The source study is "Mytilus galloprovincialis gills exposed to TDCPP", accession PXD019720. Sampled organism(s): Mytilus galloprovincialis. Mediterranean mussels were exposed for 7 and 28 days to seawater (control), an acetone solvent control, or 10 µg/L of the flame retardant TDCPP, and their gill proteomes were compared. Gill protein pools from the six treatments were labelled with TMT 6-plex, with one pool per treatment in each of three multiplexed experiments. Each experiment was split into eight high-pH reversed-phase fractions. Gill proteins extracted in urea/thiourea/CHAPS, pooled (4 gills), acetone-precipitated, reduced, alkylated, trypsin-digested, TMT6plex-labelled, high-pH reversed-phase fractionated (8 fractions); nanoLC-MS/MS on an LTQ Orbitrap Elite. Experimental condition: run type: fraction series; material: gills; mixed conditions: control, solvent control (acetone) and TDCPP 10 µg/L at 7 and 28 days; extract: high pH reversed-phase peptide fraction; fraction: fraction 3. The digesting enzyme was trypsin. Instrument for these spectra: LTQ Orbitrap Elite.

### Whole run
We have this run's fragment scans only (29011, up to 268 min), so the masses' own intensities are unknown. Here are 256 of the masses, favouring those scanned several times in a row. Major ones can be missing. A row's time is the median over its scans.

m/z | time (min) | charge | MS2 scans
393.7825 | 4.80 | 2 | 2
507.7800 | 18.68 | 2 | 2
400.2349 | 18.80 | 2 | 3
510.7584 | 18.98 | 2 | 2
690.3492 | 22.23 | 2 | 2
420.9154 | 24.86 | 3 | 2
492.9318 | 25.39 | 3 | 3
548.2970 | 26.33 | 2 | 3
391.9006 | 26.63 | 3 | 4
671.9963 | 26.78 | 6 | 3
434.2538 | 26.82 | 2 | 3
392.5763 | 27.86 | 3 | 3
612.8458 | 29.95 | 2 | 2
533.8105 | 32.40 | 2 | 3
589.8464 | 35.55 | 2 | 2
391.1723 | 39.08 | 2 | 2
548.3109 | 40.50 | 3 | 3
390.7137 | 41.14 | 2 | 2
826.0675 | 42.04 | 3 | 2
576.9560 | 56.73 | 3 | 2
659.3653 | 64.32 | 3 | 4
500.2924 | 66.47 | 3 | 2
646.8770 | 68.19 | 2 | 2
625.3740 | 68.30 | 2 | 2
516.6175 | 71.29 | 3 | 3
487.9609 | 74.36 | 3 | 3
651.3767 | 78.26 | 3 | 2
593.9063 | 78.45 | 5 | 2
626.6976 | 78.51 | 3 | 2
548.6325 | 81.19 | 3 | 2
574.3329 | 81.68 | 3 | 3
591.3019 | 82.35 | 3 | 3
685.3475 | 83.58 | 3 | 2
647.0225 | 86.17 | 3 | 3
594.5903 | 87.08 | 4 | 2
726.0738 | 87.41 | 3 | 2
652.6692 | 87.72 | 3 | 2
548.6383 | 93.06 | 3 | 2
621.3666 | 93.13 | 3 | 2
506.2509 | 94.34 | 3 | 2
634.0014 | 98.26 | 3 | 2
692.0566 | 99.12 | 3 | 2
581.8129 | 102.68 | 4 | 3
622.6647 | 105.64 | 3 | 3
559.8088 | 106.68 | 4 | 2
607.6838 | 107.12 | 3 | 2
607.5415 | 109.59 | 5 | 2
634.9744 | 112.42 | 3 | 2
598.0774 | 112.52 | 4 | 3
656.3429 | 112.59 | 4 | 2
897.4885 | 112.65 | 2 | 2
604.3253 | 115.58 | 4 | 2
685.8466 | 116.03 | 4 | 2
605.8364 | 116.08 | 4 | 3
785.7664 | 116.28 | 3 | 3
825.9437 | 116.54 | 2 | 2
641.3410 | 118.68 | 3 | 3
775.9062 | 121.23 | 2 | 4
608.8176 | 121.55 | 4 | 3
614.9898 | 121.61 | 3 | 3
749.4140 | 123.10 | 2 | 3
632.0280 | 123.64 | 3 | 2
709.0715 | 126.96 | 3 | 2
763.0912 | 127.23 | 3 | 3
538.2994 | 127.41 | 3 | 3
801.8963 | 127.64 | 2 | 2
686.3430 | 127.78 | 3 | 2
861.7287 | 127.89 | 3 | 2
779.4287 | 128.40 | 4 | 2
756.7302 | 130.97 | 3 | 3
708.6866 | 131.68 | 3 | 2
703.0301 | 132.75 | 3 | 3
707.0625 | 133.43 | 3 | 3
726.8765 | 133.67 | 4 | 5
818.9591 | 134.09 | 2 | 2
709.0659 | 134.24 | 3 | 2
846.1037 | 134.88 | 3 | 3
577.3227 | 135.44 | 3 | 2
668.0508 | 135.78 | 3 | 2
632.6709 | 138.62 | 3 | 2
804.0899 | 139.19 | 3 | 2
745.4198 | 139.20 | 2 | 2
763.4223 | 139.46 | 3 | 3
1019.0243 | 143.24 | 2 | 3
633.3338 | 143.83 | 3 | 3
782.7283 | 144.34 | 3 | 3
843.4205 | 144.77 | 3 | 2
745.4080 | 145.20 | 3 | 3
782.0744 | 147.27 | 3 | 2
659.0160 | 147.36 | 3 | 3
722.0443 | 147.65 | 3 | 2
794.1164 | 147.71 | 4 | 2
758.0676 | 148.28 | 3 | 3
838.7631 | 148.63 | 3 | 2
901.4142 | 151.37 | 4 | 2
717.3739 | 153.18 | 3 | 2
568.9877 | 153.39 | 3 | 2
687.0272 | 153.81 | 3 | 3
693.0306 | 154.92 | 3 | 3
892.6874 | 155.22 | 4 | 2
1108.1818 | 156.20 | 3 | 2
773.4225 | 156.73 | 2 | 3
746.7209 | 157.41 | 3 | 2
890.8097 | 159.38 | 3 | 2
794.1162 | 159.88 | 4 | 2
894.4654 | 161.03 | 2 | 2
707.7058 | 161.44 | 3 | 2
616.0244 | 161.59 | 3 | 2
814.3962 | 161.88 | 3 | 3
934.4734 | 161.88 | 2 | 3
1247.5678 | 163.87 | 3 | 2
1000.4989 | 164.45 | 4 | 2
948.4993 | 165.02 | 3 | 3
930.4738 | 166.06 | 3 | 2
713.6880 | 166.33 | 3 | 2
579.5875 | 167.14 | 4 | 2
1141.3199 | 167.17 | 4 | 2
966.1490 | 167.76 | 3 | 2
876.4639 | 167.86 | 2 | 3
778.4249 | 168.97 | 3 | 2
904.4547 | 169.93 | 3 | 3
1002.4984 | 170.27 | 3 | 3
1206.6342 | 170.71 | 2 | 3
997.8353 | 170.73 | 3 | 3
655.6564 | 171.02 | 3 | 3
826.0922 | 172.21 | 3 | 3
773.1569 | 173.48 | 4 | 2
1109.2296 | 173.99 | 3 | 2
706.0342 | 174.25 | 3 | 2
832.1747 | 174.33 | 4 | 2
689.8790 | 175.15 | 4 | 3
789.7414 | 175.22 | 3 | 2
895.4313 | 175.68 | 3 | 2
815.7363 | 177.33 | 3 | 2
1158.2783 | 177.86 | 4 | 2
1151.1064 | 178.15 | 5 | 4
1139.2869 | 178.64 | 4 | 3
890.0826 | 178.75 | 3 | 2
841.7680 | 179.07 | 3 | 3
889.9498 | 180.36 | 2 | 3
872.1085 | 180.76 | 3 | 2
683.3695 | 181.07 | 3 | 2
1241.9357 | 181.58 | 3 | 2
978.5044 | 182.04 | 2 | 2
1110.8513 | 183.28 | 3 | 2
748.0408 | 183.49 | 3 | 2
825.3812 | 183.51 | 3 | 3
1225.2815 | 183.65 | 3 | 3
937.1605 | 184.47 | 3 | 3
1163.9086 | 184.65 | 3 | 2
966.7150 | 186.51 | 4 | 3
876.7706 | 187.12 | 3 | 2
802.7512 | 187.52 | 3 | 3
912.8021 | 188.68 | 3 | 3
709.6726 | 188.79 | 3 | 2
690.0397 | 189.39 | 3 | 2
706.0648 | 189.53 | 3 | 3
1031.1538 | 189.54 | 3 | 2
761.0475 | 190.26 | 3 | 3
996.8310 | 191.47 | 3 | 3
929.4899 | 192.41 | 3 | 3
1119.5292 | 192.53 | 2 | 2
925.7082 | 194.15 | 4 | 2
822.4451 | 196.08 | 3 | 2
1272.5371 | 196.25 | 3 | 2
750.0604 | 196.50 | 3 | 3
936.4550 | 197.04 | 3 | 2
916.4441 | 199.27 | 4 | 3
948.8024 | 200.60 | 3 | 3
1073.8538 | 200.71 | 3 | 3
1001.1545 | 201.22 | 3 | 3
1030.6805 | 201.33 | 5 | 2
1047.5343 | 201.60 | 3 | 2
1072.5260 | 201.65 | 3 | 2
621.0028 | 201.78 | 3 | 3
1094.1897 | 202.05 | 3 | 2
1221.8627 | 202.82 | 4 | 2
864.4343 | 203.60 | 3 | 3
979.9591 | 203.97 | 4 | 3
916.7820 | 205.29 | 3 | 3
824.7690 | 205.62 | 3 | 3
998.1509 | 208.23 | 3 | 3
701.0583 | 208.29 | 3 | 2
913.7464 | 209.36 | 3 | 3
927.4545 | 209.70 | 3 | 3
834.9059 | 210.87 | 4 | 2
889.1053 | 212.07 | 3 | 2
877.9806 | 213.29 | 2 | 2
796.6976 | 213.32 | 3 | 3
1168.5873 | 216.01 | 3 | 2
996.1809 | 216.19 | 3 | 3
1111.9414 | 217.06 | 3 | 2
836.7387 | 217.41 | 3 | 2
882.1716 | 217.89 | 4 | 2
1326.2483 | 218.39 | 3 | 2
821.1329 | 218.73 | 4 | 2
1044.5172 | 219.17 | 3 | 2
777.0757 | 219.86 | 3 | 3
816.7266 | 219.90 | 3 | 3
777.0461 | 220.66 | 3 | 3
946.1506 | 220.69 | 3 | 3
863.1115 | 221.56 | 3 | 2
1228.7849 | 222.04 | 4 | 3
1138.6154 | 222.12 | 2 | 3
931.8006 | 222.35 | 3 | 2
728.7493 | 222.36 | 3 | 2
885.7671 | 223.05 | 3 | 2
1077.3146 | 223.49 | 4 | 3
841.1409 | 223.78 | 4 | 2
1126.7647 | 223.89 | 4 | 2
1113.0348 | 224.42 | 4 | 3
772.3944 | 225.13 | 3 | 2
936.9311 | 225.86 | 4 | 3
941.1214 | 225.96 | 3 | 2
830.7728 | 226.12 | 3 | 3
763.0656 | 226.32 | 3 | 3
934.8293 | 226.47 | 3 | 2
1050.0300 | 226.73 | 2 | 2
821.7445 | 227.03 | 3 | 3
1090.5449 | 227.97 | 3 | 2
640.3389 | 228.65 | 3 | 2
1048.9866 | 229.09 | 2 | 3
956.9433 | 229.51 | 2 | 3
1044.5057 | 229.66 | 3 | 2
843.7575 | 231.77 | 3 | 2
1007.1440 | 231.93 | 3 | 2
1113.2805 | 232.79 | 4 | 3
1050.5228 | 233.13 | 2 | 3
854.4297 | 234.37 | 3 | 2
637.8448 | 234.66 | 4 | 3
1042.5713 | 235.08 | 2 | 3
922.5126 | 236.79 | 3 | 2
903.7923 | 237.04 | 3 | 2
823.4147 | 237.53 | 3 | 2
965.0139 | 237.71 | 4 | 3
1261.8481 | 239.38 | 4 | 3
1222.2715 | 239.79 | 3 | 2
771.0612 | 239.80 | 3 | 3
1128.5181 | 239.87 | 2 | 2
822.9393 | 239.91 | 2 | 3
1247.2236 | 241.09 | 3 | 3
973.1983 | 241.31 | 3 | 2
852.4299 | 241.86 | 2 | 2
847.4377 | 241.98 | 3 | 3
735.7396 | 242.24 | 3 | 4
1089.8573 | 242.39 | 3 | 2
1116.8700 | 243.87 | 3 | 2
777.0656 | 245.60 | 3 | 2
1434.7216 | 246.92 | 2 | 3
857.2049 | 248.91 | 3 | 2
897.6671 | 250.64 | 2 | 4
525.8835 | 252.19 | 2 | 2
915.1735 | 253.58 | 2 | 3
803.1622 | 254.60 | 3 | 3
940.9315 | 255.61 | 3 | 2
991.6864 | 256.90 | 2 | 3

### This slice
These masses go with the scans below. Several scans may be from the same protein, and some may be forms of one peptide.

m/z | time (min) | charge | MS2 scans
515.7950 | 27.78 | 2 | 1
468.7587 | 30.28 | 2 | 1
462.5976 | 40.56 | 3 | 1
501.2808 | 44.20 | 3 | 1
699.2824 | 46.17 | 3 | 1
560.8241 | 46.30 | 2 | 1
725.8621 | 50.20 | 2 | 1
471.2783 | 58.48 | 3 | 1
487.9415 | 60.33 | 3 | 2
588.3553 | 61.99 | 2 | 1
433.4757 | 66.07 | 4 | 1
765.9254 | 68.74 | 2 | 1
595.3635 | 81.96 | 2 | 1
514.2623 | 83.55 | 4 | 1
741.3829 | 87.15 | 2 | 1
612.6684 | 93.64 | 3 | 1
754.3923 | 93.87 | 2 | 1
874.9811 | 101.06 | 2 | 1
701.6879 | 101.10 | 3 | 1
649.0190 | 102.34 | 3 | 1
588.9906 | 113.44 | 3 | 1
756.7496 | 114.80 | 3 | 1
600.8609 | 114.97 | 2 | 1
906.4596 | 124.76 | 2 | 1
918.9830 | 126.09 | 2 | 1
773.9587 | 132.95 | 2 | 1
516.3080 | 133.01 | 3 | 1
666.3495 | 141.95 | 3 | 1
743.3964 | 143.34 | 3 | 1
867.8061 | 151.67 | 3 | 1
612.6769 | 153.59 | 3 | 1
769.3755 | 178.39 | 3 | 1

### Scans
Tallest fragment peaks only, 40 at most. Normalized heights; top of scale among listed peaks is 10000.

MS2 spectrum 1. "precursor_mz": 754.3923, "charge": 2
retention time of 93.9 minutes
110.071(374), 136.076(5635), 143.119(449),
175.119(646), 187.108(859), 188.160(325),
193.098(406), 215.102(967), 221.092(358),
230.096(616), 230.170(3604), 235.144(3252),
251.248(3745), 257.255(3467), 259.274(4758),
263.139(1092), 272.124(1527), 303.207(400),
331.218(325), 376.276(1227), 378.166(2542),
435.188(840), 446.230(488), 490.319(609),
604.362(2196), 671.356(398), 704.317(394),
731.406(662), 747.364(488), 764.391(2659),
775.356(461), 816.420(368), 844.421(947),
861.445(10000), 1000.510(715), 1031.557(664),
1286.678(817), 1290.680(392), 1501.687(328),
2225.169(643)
Likeliest peptide: YVDVGIPC[Carbamidomethyl]NNK[TMT6plex] - 99%
What each peak is:
136.076 → Imm-Y
187.108 → int(VD-CO)
215.102 → int(VD)
230.170 → intact tag
235.144 → a2
263.139 → b2
272.124 → int(DVG)
376.276 → y1
378.166 → b3
490.319 → y2
604.362 → y3
747.364 → y4-NH3
764.391 → y4
844.421 → y5-NH3
861.445 → y5
1031.557 → y7

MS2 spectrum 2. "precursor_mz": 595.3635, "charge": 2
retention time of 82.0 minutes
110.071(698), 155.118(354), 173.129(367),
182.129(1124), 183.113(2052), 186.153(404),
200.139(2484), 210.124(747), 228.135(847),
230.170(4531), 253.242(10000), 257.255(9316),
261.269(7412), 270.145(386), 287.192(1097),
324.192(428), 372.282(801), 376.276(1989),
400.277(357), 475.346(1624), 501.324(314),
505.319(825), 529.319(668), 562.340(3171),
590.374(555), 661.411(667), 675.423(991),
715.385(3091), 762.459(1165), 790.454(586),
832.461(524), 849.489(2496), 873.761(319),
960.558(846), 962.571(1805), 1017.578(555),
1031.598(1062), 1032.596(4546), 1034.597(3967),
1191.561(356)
Likeliest peptide: [TMT6plex]-GLEADVK[TMT6plex] - 99%
What each peak is:
230.170 → intact tag
287.192 → b1
372.282 → a2
376.276 → y1
400.277 → b2
475.346 → y2
501.324 → a3
529.319 → b3
590.374 → y3
661.411 → y4
715.385 → b5
790.454 → y5

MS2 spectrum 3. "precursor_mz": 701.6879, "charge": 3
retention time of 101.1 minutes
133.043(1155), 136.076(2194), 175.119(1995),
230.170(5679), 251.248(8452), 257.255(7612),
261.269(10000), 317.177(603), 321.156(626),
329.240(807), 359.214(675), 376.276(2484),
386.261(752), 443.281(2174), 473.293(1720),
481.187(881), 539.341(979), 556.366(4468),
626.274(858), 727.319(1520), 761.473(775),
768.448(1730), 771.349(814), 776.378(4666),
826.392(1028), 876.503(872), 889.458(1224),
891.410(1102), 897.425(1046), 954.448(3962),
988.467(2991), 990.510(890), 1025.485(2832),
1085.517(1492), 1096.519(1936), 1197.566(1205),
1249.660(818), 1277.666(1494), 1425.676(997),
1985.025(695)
Likeliest peptide: [TMT6plex]-EYRDLTAAGAVTQC[Carbamidomethyl]YR - 99%
What each peak is:
133.043 → Imm-C(cam)
136.076 → Imm-Y
175.119 → y1
230.170 → intact tag
321.156 → y2-NH3
359.214 → b1
481.187 → y3-NH3
626.274 → y4
727.319 → y5
776.378 → b4-NH3
826.392 → y6
889.458 → b5-NH3
897.425 → y7
954.448 → y8
990.510 → b6-NH3
1025.485 → y9
1096.519 → y10
1197.566 → y11
1277.666 → b10
1425.676 → y13

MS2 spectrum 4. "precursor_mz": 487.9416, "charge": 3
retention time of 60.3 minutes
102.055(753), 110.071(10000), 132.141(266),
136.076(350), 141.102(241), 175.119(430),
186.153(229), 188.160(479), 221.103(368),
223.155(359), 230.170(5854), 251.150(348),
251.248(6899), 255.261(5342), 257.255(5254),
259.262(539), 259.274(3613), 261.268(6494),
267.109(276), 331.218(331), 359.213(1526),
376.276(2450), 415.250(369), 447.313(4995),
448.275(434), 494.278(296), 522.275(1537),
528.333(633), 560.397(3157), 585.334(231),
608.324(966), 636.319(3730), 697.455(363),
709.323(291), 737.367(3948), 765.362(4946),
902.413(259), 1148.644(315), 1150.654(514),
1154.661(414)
Likeliest peptide: [TMT6plex]-EYNEHLAK[TMT6plex] - 99%
What each peak is:
102.055 → Imm-E
110.071 → Imm-H
136.076 → Imm-Y
223.155 → int(HL-CO)
230.170 → intact tag
251.150 → int(HL)
267.109 → int(EH)
331.218 → a1
359.213 → b1
376.276 → y1
447.313 → y2
494.278 → a2
522.275 → b2
560.397 → y3
608.324 → a3
636.319 → b3
697.455 → y4
737.367 → a4
765.362 → b4
902.413 → b5

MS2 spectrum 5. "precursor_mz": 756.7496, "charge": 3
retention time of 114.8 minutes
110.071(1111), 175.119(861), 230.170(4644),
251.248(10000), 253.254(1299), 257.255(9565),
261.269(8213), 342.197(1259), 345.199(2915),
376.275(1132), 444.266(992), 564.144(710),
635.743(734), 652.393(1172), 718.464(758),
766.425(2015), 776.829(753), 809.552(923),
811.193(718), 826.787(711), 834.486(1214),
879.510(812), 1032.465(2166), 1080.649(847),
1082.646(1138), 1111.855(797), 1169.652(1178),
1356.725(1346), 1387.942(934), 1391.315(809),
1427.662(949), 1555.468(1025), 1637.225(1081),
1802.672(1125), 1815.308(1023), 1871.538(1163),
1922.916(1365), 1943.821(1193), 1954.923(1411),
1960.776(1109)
Likeliest peptide: [TMT6plex]-DVQSEEDK[TMT6plex]INFEK[TMT6plex] - 95%
What each peak is:
230.170 → intact tag
345.199 → b1
376.275 → y1
444.266 → b2
652.393 → y3
766.425 → y4
879.510 → y5
1032.465 → b7

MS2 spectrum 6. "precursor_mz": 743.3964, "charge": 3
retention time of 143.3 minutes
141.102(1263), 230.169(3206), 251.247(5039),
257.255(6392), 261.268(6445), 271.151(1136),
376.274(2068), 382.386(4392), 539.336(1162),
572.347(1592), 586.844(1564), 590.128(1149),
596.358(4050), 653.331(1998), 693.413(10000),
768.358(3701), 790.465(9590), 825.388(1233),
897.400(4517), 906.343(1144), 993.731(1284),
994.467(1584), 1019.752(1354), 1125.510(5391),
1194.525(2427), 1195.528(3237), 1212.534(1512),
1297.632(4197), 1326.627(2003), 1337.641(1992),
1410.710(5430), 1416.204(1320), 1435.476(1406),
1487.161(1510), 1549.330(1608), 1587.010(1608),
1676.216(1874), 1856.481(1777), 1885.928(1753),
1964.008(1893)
Likeliest peptide: NRPLGDDELDSILPPGYK[TMT6plex] - 99%
What each peak is:
230.169 → intact tag
271.151 → b2
376.274 → y1
539.336 → y2
596.358 → y3
653.331 → b6
693.413 → y4
768.358 → b7
790.465 → y5
897.400 → b8
1125.510 → b10
1194.525 → b11-H2O
1195.528 → b11-NH3
1212.534 → b11

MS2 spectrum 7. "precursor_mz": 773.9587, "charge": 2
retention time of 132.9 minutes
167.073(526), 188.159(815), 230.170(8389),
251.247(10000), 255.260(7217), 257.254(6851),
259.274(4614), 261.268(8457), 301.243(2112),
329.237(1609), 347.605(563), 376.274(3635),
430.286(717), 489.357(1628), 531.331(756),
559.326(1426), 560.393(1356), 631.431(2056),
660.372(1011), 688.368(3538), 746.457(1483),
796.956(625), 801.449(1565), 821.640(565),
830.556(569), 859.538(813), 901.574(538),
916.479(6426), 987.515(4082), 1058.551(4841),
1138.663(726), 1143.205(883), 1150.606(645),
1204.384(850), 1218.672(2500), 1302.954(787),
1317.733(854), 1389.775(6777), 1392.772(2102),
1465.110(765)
Likeliest peptide: [TMT6plex]-VTEEIDAAIK[TMT6plex] - 99%
What each peak is:
230.170 → intact tag
301.243 → a1
329.237 → b1
376.274 → y1
430.286 → b2
489.357 → y2
531.331 → a3
559.326 → b3
560.393 → y3
631.431 → y4
660.372 → a4
688.368 → b4
746.457 → y5
801.449 → b5
859.538 → y6
916.479 → b6
987.515 → b7
1058.551 → b8
1218.672 → y9

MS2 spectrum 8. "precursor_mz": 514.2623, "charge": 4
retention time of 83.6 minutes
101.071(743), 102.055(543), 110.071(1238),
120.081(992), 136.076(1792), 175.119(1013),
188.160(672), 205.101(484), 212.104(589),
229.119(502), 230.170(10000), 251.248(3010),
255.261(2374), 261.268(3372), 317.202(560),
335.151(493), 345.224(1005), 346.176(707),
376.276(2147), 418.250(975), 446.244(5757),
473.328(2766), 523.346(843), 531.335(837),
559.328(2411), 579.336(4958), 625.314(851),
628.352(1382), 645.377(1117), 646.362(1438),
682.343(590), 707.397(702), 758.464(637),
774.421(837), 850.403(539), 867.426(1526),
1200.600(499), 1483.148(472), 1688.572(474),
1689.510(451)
Likeliest peptide: [TMT6plex]-SEISQLDANC[Carbamidomethyl]QPHGIR - 99%
What each peak is:
101.071 → Imm-Q
102.055 → Imm-E
110.071 → Imm-H
175.119 → y1
229.119 → int(LD)
230.170 → intact tag
317.202 → b1
345.224 → y3
418.250 → a2
446.244 → b2
531.335 → a3
559.328 → b3
579.336 → y5
628.352 → b4-H2O
646.362 → b4
707.397 → y6
774.421 → b5
850.403 → y7-NH3
867.426 → y7

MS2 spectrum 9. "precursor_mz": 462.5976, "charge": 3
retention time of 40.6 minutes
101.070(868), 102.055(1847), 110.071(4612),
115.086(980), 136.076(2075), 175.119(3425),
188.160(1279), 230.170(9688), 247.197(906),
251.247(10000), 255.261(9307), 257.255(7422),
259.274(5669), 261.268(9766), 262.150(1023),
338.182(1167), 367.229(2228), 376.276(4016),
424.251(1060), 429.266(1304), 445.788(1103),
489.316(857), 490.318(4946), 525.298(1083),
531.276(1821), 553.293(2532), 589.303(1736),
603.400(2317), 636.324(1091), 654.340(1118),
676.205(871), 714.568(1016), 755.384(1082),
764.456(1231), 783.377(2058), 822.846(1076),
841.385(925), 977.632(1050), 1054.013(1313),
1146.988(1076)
Likeliest peptide: [TMT6plex]-HGETELNK[TMT6plex] - 98%
What each peak is:
102.055 → Imm-E
110.071 → Imm-H
230.170 → intact tag
367.229 → b1
376.276 → y1
424.251 → b2
490.318 → y2
525.298 → a3
553.293 → b3
603.400 → y3
636.324 → b4-H2O
654.340 → b4
755.384 → a5
783.377 → b5

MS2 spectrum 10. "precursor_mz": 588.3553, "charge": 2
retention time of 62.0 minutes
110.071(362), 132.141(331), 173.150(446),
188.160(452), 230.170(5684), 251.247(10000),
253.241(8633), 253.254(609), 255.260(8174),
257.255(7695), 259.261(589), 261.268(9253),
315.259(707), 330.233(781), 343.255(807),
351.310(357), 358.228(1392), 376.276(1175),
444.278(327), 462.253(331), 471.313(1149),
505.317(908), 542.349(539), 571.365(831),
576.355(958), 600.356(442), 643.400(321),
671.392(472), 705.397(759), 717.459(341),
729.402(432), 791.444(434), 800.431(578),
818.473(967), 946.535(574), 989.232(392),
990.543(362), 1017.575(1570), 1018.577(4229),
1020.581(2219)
Likeliest peptide: [TMT6plex]-AGLAEEK[TMT6plex] - 90%
What each peak is:
230.170 → intact tag
330.233 → a2
358.228 → b2
376.276 → y1
471.313 → b3
505.317 → y2
542.349 → b4
643.400 → a5
671.392 → b5
705.397 → y4
800.431 → b6
818.473 → y5

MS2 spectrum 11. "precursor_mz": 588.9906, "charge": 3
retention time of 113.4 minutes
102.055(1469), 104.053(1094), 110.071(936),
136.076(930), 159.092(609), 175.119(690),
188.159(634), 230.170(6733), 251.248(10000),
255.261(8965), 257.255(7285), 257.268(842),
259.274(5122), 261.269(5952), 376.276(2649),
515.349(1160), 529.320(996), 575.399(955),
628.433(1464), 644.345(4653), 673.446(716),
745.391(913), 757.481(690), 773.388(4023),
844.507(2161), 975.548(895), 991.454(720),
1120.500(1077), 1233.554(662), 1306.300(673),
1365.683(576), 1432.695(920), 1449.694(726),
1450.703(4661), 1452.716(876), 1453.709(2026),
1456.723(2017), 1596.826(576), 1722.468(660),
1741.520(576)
Likeliest peptide: [TMT6plex]-GLEDEMSELRK[TMT6plex] - 99%
What each peak is:
102.055 → Imm-E
104.053 → Imm-M
230.170 → intact tag
376.276 → y1
515.349 → y2-NH3
529.320 → b3
628.433 → y3-NH3
644.345 → b4
745.391 → a5
757.481 → y4-NH3
773.388 → b5
844.507 → y5-NH3
975.548 → y6-NH3
991.454 → b7
1120.500 → b8
1365.683 → y9

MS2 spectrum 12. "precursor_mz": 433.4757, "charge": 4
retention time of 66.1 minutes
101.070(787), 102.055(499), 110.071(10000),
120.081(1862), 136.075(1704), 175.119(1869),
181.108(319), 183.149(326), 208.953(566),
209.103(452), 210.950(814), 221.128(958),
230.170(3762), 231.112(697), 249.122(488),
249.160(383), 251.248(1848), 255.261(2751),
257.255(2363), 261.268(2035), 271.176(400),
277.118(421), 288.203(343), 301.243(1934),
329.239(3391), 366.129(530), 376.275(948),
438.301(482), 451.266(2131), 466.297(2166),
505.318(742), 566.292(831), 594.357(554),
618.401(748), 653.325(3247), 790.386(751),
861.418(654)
Likeliest peptide: [TMT6plex]-VHQFEAHSDYIR - 99%
What each peak is:
101.070 → Imm-Q
102.055 → Imm-E
110.071 → Imm-H
120.081 → Imm-F
136.075 → Imm-Y
175.119 → y1
181.108 → int(AH-CO)
209.103 → int(AH)
230.170 → intact tag
249.122 → int(FE-CO)
271.176 → y2-NH3
277.118 → int(FE)
288.203 → y2
301.243 → a1
329.239 → b1
366.129 → int(SDY)
438.301 → a2
451.266 → y3
466.297 → b2
566.292 → y4
594.357 → b3
653.325 → y5
790.386 → y6
861.418 → y7

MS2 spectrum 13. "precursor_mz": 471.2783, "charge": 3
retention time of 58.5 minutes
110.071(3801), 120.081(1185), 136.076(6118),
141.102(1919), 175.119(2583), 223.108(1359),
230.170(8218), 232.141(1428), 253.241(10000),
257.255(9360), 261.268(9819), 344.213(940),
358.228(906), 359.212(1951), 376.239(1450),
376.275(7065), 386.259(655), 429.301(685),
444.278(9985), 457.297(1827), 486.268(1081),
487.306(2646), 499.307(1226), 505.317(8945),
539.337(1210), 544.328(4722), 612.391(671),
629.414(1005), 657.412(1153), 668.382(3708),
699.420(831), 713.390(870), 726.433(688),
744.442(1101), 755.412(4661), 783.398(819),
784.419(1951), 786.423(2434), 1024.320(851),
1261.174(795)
Likeliest peptide: [TMT6plex]-LNSSLEYK[TMT6plex] - 70%; or [TMT6plex]-LNSLSEYK[TMT6plex] - 15%
Two adjacent residues could be the other way round.
What each peak is (best match):
136.076 → Imm-Y
230.170 → intact tag
376.275 → y1
429.301 → a2
457.297 → b2
539.337 → y2
544.328 → b3
668.382 → y3
726.433 → b5-H2O
744.442 → b5

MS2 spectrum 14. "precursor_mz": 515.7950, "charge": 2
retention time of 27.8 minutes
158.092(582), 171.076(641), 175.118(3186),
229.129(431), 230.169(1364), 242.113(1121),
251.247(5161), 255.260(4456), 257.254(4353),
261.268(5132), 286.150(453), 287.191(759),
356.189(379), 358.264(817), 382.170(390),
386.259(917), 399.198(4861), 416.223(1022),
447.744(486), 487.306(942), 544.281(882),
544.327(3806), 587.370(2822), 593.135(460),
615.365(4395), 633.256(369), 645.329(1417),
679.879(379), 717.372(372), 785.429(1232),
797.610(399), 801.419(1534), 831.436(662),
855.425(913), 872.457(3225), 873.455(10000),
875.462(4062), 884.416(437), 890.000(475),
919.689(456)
Likeliest peptide: [TMT6plex]-GVTGAP[Oxidation]GAR - 75%
What each peak is:
158.092 → y1-NH3
175.118 → y1
229.129 → y2-NH3
230.169 → intact tag
242.113 → int(GAP[Oxidation])
286.150 → y3-NH3
287.191 → b1
358.264 → a2
386.259 → b2
399.198 → y4-NH3
416.223 → y4
487.306 → b3
544.281 → y6
544.327 → b4
587.370 → a5
615.365 → b5
645.329 → y7
785.429 → b7

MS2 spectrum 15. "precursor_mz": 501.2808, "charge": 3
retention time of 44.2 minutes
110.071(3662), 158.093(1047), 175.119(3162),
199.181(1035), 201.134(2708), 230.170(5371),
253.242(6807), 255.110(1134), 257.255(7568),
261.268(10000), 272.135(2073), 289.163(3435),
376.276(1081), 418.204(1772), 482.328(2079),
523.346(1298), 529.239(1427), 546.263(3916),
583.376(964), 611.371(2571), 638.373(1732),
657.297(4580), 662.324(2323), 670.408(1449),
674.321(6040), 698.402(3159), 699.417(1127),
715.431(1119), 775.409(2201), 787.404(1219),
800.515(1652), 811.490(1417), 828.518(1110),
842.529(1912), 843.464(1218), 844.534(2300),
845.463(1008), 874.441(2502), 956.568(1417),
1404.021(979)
Likeliest peptide: [TMT6plex]-RIESLQQENR - 99%
What each peak is:
158.093 → y1-NH3
175.119 → y1
230.170 → intact tag
272.135 → y2-NH3
289.163 → y2
418.204 → y3
482.328 → b2-NH3
529.239 → y4-NH3
546.263 → y4
611.371 → b3-NH3
657.297 → y5-NH3
674.321 → y5
698.402 → b4-NH3
715.431 → b4
787.404 → y6
800.515 → a5
811.490 → b5-NH3
828.518 → b5
874.441 → y7
956.568 → b6

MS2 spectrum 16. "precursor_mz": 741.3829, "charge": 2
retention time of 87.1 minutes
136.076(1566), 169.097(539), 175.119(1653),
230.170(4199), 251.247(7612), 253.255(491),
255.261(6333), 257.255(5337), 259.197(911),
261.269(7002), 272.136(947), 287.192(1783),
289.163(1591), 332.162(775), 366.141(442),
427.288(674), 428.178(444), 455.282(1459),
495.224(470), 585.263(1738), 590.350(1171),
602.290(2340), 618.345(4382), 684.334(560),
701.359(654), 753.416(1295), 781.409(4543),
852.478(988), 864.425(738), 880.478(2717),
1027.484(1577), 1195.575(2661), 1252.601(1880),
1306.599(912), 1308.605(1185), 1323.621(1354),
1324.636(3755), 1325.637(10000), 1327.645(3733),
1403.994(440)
Likeliest peptide: [TMT6plex]-GPAYYVPSENR - 99%
What each peak is:
136.076 → Imm-Y
175.119 → y1
230.170 → intact tag
259.197 → a1
272.136 → y2-NH3
287.192 → b1
289.163 → y2
332.162 → int(PAY)
427.288 → a3
428.178 → int(PSEN)
455.282 → b3
495.224 → int(PAYY)
585.263 → y5-NH3
590.350 → a4
602.290 → y5
618.345 → b4
684.334 → y6-NH3
701.359 → y6
753.416 → a5
781.409 → b5
852.478 → a6
864.425 → y7
880.478 → b6
1027.484 → y8
1195.575 → y10

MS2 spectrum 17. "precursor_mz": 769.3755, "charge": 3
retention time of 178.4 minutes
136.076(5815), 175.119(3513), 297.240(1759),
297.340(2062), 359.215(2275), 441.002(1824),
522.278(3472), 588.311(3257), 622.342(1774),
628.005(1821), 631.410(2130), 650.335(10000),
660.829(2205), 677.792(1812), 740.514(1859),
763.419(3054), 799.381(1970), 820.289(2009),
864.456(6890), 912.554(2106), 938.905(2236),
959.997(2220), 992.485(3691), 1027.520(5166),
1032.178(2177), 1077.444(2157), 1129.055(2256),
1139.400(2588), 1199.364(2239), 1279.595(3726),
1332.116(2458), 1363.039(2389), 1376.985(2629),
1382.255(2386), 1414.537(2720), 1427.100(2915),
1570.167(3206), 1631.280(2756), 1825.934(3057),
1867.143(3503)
Likeliest peptide: [TMT6plex]-EYQLNDSAEYYLNALDR - 99%
What each peak is:
136.076 → Imm-Y
175.119 → y1
359.215 → b1
522.278 → b2
588.311 → y5
622.342 → a3
650.335 → b3
763.419 → b4
864.456 → y7
992.485 → b6
1027.520 → y8
1279.595 → b9

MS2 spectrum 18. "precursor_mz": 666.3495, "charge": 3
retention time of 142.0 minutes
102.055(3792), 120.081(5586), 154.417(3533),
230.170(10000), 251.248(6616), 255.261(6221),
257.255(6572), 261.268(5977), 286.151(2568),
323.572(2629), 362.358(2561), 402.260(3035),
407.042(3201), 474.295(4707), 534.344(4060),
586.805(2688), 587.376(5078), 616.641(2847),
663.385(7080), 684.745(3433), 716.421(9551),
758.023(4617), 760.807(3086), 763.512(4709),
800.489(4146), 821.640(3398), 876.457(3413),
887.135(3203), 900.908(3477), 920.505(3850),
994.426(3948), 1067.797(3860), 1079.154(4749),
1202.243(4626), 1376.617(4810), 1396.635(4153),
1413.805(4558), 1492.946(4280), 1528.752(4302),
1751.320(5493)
Likeliest peptide: [TMT6plex]-MLIEC[Carbamidomethyl]ESEIESAK[TMT6plex] - 99%
What each peak is:
102.055 → Imm-E
230.170 → intact tag
474.295 → b2
534.344 → y3
587.376 → b3
663.385 → y4
716.421 → b4
876.457 → b5

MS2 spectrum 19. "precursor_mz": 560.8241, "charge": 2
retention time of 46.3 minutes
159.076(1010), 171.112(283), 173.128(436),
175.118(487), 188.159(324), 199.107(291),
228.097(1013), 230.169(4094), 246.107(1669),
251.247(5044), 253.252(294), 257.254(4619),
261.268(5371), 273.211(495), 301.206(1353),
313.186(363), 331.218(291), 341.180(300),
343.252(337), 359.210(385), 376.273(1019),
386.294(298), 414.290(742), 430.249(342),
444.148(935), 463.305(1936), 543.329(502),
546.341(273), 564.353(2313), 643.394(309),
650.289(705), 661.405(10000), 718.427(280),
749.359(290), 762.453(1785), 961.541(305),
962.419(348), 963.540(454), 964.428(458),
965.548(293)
Likeliest peptide: TGSLTPTSK[TMT6plex] - 99%
What each peak is:
159.076 → b2
171.112 → int(TP-CO)
199.107 → int(TP)
228.097 → b3-H2O
230.169 → intact tag
246.107 → b3
341.180 → b4-H2O
376.273 → y1
463.305 → y2
546.341 → y3-H2O
564.353 → y3
643.394 → y4-H2O
661.405 → y4
762.453 → y5

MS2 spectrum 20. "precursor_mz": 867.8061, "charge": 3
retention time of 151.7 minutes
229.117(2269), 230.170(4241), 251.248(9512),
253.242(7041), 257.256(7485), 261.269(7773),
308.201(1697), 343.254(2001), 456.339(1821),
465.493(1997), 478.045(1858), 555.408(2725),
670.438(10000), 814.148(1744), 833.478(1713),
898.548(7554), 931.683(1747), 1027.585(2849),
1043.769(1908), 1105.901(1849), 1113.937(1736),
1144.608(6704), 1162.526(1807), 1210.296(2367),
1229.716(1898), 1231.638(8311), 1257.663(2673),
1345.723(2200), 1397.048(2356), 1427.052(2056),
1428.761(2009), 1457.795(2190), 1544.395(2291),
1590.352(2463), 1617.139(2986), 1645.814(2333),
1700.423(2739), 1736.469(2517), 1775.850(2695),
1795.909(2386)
Likeliest peptide: [TMT6plex]-LLVDIDEETLSPEEQK[TMT6plex]ER - 99%
What each peak is:
230.170 → intact tag
343.254 → b1
456.339 → b2
555.408 → b3
670.438 → b4
898.548 → b6
1027.585 → b7
1144.608 → y7
1231.638 → y8
1257.663 → b9
1428.761 → y10-NH3
1457.795 → b11

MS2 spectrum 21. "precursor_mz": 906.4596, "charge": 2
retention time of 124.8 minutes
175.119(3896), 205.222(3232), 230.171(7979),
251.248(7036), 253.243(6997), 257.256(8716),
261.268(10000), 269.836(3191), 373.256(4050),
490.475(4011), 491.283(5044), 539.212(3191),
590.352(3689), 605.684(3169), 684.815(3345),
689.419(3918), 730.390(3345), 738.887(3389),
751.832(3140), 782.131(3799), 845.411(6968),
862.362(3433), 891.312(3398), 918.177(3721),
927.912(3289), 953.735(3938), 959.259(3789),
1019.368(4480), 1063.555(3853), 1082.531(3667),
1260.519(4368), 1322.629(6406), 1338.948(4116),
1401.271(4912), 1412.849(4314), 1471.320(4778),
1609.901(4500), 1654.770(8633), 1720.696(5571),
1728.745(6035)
Likeliest peptide: [TMT6plex]-NFVVYDDQNDVVR - 99%
What each peak is:
175.119 → y1
230.171 → intact tag
373.256 → y3
491.283 → b2
590.352 → b3
689.419 → b4
730.390 → y6
845.411 → y7
1082.531 → b7

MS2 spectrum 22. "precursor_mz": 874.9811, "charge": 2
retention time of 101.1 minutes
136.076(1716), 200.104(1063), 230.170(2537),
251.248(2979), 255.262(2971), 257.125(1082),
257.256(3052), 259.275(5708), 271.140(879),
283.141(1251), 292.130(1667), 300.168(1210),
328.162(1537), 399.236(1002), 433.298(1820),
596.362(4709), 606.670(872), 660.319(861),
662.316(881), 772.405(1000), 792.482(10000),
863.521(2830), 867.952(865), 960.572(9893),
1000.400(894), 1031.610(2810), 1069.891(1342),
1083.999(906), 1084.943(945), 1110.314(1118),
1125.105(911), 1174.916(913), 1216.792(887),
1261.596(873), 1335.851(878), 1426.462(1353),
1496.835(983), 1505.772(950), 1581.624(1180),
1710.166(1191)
Likeliest peptide: GAAGAVYQAPAPVYGK[TMT6plex] - 99%
What each peak is:
136.076 → Imm-Y
200.104 → b3
230.170 → intact tag
257.125 → b4
271.140 → int(AAGA)
292.130 → int(YQ)
300.168 → a5
328.162 → b5
433.298 → y2
596.362 → y3
792.482 → y5
863.521 → y6
960.572 → y7
1031.610 → y8

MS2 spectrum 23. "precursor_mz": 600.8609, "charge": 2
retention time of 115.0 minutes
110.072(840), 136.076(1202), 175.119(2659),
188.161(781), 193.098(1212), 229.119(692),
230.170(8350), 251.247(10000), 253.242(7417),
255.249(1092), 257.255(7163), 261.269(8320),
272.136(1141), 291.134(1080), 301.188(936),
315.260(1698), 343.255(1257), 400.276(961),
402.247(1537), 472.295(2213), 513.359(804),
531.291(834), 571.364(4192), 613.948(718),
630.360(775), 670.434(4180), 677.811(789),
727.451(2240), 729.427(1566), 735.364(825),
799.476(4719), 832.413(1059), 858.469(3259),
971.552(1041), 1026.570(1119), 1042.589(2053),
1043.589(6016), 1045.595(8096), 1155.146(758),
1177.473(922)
Likeliest peptide: [TMT6plex]-IEVVELNR - 99%
What each peak is:
175.119 → y1
230.170 → intact tag
272.136 → y2-NH3
315.260 → a1
343.255 → b1
402.247 → y3
472.295 → b2
531.291 → y4
571.364 → b3
630.360 → y5
670.434 → b4
729.427 → y6
799.476 → b5
858.469 → y7

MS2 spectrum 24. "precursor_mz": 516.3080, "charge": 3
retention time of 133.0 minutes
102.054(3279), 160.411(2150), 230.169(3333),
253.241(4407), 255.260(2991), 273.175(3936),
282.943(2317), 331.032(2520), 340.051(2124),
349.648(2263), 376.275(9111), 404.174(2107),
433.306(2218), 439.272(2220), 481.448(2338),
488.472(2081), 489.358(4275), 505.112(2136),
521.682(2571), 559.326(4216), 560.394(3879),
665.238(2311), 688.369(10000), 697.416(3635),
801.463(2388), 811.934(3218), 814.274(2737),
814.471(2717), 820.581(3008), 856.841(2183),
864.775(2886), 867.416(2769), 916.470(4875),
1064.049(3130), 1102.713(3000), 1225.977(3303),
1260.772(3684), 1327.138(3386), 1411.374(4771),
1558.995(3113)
The same neutral mass as scan 7, in a different charge state and at about the same time. Shared peaks include scan 7's b3, b4, b5, b6, y1, y2 and y3.
Likeliest peptide: [TMT6plex]-VTEEIDAAIK[TMT6plex] - 99%
What each peak is:
102.054 → Imm-E
230.169 → intact tag
376.275 → y1
489.358 → y2
559.326 → b3
560.394 → y3
688.369 → b4
801.463 → b5
916.470 → b6

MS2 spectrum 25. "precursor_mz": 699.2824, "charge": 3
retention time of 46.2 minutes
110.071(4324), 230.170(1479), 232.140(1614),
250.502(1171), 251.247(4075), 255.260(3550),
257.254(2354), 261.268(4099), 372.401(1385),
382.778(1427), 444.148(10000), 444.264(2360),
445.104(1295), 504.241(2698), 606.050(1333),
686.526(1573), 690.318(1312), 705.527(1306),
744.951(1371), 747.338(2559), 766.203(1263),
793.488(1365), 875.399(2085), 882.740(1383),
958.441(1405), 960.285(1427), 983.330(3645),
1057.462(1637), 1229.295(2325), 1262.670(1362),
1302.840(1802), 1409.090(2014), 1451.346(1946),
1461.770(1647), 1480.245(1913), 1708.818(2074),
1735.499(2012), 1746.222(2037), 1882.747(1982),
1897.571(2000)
Likeliest peptide: [TMT6plex]-C[Carbamidomethyl]GGWGQTHC[Carbamidomethyl]DSC[Carbamidomethyl]GGDGR - 90%
What each peak is:
110.071 → Imm-H
230.170 → intact tag
232.140 → y2
504.241 → b3
690.318 → b4
747.338 → b5
875.399 → b6
958.441 → b7-H2O
983.330 → y9

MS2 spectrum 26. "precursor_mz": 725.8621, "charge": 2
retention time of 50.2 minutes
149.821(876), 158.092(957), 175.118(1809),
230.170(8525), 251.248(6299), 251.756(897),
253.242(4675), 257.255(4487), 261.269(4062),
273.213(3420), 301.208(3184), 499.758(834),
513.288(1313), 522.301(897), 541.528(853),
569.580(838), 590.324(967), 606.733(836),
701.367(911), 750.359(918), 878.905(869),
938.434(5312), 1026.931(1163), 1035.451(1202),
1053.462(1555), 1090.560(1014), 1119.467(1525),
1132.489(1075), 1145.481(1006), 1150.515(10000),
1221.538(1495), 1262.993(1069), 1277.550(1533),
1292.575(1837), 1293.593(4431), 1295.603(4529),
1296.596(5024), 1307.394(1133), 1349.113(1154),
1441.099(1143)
Likeliest peptide: [TMT6plex]-APDTSC[Carbamidomethyl]SSQIR - 99%
What each peak is:
158.092 → y1-NH3
175.118 → y1
230.170 → intact tag
273.213 → a1
301.208 → b1
513.288 → b3
590.324 → y5
701.367 → b5
750.359 → y6
938.434 → y8
1035.451 → b8
1053.462 → y9
1132.489 → y10-H2O
1150.515 → y10

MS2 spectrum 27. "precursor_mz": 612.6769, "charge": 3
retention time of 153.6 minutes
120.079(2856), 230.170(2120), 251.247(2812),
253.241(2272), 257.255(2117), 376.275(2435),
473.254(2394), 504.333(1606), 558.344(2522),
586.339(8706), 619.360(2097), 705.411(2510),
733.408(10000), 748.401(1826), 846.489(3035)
Likeliest peptide: [TMT6plex]-ENLFILEEDQK[TMT6plex] - 99%
What each peak is:
120.079 → Imm-F
230.170 → intact tag
376.275 → y1
473.254 → b2
504.333 → y2
558.344 → a3
586.339 → b3
619.360 → y3
705.411 → a4
733.408 → b4
748.401 → y4
846.489 → b5

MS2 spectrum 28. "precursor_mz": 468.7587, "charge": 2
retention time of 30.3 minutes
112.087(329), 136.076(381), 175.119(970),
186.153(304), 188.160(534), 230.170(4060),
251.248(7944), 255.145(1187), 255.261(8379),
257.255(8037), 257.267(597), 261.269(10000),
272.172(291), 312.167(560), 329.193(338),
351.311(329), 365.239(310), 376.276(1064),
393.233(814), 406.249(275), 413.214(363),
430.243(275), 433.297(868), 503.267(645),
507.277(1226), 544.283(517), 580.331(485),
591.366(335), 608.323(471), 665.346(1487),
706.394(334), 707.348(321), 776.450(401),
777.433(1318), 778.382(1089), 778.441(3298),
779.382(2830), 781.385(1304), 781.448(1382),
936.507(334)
Likeliest peptide: [TMT6plex]-GGYTGPR - 90%
What each peak is:
112.087 → Imm-R-NH3
136.076 → Imm-Y
175.119 → y1
230.170 → intact tag
255.145 → y2-NH3
272.172 → y2
312.167 → y3-NH3
329.193 → y3
413.214 → y4-NH3
430.243 → y4
507.277 → b3
580.331 → a4
608.323 → b4
665.346 → b5
936.507 → prec

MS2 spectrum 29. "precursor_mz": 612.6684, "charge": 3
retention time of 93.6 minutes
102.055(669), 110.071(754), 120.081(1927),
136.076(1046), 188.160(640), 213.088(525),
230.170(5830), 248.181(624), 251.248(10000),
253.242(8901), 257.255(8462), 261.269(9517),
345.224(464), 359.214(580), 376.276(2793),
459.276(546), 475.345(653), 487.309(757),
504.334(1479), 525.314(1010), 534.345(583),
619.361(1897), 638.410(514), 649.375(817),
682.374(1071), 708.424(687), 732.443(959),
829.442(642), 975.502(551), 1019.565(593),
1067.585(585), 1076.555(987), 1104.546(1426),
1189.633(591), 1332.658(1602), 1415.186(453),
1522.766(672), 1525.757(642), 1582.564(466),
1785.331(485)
Likeliest peptide: [TMT6plex]-DRPTFEEIDQK[TMT6plex] - 95%
What each peak is:
102.055 → Imm-E
120.081 → Imm-F
230.170 → intact tag
376.276 → y1
487.309 → y2-NH3
504.334 → y2
619.361 → y3
682.374 → b4-NH3
732.443 → y4
829.442 → b5-NH3
975.502 → b6
1076.555 → a7
1104.546 → b7
1332.658 → b9

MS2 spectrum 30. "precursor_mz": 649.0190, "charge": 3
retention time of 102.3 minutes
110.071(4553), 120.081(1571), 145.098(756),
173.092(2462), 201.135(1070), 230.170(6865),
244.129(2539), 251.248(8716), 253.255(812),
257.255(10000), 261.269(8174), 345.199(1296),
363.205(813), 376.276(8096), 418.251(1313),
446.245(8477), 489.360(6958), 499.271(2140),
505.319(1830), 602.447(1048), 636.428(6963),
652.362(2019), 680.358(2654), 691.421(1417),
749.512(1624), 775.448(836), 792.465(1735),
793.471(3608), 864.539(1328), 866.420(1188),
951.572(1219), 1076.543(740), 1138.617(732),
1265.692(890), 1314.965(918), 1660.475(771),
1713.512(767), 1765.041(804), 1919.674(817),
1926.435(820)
Likeliest peptide: [TMT6plex]-DTPHGEQSDLFIK[TMT6plex] - 99%
What each peak is:
110.071 → Imm-H
120.081 → Imm-F
230.170 → intact tag
345.199 → b1
376.276 → y1
418.251 → a2
446.245 → b2
489.360 → y2
636.428 → y3
652.362 → a4
680.358 → b4
749.512 → y4
864.539 → y5
866.420 → b6
951.572 → y6
1265.692 → y9

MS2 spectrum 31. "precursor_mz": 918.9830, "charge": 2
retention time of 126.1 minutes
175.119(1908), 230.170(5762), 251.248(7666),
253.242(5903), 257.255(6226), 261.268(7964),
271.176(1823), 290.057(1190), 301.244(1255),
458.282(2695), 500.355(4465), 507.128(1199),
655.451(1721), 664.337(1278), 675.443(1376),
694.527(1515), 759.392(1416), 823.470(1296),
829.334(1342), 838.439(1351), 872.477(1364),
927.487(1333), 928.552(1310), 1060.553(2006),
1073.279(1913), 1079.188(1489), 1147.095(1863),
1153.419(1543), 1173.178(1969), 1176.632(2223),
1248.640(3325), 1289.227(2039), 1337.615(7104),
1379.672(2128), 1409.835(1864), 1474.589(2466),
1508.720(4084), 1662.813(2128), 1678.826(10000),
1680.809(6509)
Likeliest peptide: [TMT6plex]-VEMSTTSGAEDVIIR - 99%
What each peak is:
175.119 → y1
230.170 → intact tag
271.176 → y2-NH3
301.244 → a1
458.282 → b2
500.355 → y4
759.392 → b5-H2O
872.477 → y8
1060.553 → y10
1248.640 → y12
1337.615 → b11
1379.672 → y13
1508.720 → y14
1662.813 → b14

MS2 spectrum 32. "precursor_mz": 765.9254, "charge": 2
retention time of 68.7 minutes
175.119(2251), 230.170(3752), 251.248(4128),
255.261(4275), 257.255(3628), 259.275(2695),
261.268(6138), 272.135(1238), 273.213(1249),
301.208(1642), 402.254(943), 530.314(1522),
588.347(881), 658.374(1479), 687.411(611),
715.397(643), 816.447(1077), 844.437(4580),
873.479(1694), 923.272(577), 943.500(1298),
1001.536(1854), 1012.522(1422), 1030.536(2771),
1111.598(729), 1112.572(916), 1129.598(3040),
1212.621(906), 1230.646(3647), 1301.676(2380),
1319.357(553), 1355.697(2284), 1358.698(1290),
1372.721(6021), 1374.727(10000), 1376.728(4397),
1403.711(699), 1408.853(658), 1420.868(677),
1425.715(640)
Likeliest peptide: [TMT6plex]-ATQQGEVSVINR - 99%
What each peak is:
175.119 → y1
230.170 → intact tag
272.135 → y2-NH3
273.213 → a1
301.208 → b1
402.254 → b2
530.314 → b3
588.347 → y5
658.374 → b4
687.411 → y6
715.397 → b5
816.447 → a6
844.437 → b6
873.479 → y8
943.500 → b7
1001.536 → y9
1012.522 → b8-H2O
1030.536 → b8
1111.598 → b9-H2O
1112.572 → b9-NH3
1129.598 → b9
1230.646 → y11

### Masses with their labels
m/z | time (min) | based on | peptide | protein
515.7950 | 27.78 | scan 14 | [TMT6plex]-GVTGAP[Oxidation]GAR (uncertain) | Collagen, type IV, alpha (A0A8B6EZ83), if the peptide is right
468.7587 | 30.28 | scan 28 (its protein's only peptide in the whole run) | [TMT6plex]-GGYTGPR | FP2 (rests on one peptide)
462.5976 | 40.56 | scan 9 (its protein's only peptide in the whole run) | [TMT6plex]-HGETELNK[TMT6plex] | Blast:Neurocalcin homolog (A0A8B6BIL2) (rests on one peptide)
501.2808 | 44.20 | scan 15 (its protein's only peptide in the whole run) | [TMT6plex]-RIESLQQENR | Coiled-coil domain-containing protein 6 (A0A8B6BTM7) (rests on one peptide)
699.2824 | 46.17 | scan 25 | [TMT6plex]-C[Carbamidomethyl]GGWGQTHC[Carbamidomethyl]DSC[Carbamidomethyl]GGDGR | Uncharacterized protein (A0A3L5TT80)
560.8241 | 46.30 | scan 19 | TGSLTPTSK[TMT6plex] | Integrin beta (A0A8B6DS00)
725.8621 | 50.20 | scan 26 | [TMT6plex]-APDTSC[Carbamidomethyl]SSQIR | Collagen, type IV, alpha (A0A8B6EZ83)
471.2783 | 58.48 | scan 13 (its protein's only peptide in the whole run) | [TMT6plex]-LNSSLEYK[TMT6plex] (uncertain) | Uncharacterized protein (A0A8B6G268), if the peptide is right (rests on one peptide)
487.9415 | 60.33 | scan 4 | [TMT6plex]-EYNEHLAK[TMT6plex] | Uncharacterized protein (A0A8B6DA98)
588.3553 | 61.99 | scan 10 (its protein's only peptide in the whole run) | [TMT6plex]-AGLAEEK[TMT6plex] | P-type Cu(+) transporter (A0A8B6BFN6) (rests on one peptide)
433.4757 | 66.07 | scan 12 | [TMT6plex]-VHQFEAHSDYIR | Beta'-coat protein (A0A8B6CNW7)
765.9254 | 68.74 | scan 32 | [TMT6plex]-ATQQGEVSVINR | Uncharacterized protein (A0A8B6DA98)
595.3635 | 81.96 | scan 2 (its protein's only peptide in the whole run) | [TMT6plex]-GLEADVK[TMT6plex] | Uncharacterized protein (A0A8B6DSR7) (rests on one peptide)
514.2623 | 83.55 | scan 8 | [TMT6plex]-SEISQLDANC[Carbamidomethyl]QPHGIR | KH domain-containing, RNA-binding, signal transduction-associated protein 2 (A0A8B6BSC1)
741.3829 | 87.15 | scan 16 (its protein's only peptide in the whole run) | [TMT6plex]-GPAYYVPSENR | Uncharacterized protein (A0A8B6FB62) (rests on one peptide)
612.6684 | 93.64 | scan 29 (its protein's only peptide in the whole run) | [TMT6plex]-DRPTFEEIDQK[TMT6plex] | non-specific protein-tyrosine kinase (A0A8B6CWM8) (rests on one peptide)
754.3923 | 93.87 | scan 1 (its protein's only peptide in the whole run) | YVDVGIPC[Carbamidomethyl]NNK[TMT6plex] | Small ribosomal subunit protein uS2 (A0A8B6EKC0) (rests on one peptide)
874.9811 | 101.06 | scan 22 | GAAGAVYQAPAPVYGK[TMT6plex] | Collagen, type IV, alpha (A0A8B6EZ83)
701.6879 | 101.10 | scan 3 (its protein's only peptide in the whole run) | [TMT6plex]-EYRDLTAAGAVTQC[Carbamidomethyl]YR | 60S ribosomal protein L18a (A0A8B6F3Z0) (rests on one peptide)
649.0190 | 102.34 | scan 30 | [TMT6plex]-DTPHGEQSDLFIK[TMT6plex] | Serine/threonine-protein phosphatase 2A regulatory subunit B (A0A8B6FBA1)
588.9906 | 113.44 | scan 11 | [TMT6plex]-GLEDEMSELRK[TMT6plex] | Collagen, type IV, alpha (A0A8B6EZ83)
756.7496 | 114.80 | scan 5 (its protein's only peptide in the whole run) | [TMT6plex]-DVQSEEDK[TMT6plex]INFEK[TMT6plex] | CD2 antigen cytoplasmic tail-binding protein 2 (A0A8B6HNC4) (rests on one peptide)
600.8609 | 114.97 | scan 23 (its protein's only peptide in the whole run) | [TMT6plex]-IEVVELNR | Uncharacterized protein (A0A8B6CQ38) (rests on one peptide)
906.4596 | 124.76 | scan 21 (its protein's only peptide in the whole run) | [TMT6plex]-NFVVYDDQNDVVR | Nidogen (Entactin) (A0A8B6HLK7) (rests on one peptide)
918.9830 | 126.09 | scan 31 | [TMT6plex]-VEMSTTSGAEDVIIR | Integrin beta (A0A8B6DS00)
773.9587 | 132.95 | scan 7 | [TMT6plex]-VTEEIDAAIK[TMT6plex] | Formimidoyltransferase-cyclodeaminase (A0A8B6BG81)
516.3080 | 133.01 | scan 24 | [TMT6plex]-VTEEIDAAIK[TMT6plex] | Formimidoyltransferase-cyclodeaminase (A0A8B6BG81)
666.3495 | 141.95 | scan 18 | [TMT6plex]-MLIEC[Carbamidomethyl]ESEIESAK[TMT6plex] | Major vault protein (A0A8B6H5L2)
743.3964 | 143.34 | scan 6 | NRPLGDDELDSILPPGYK[TMT6plex] | Splicing factor 3B subunit 1 (A0A8B6BL43)
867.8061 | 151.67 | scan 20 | [TMT6plex]-LLVDIDEETLSPEEQK[TMT6plex]ER | Splicing factor 3B subunit 1 (A0A8B6BL43)
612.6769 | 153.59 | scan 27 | [TMT6plex]-ENLFILEEDQK[TMT6plex] | Formimidoyltransferase-cyclodeaminase (A0A8B6BG81)
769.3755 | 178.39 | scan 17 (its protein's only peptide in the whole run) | [TMT6plex]-EYQLNDSAEYYLNALDR | Guanine nucleotide-binding protein G(i) subunit alpha (A0A8B6F3L5) (rests on one peptide)

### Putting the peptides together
- Scans 4 and 32: 2 peptides of Uncharacterized protein (MGAL_10B092277A, A0A8B6DA98). These scans cover residues 199-210 and 465-472 of its 588 residues.
- Scans 6 and 20: 2 peptides of Splicing factor 3B subunit 1 (MGAL_10B092349B, A0A8B6BL43). These scans cover residues 431-448 and 514-531 of its 1393 residues.
- Scans 7, 24 and 27: 2 peptides of Formimidoyltransferase-cyclodeaminase (MGAL_10B006279, A0A8B6BG81). These scans cover residues 307-317 and 553-562 of its 580 residues.
- Scans 11, 22 and 26: 3 peptides of Collagen, type IV, alpha (MGAL_10B056450, A0A8B6EZ83). These scans cover residues 17-38 and 264-279 of its 292 residues. Scan 14 may belong here too.
- Scans 19 and 31: 2 peptides of Integrin beta (MGAL_10B081460, A0A8B6DS00). These scans cover residues 23-31 and 381-395 of its 503 residues.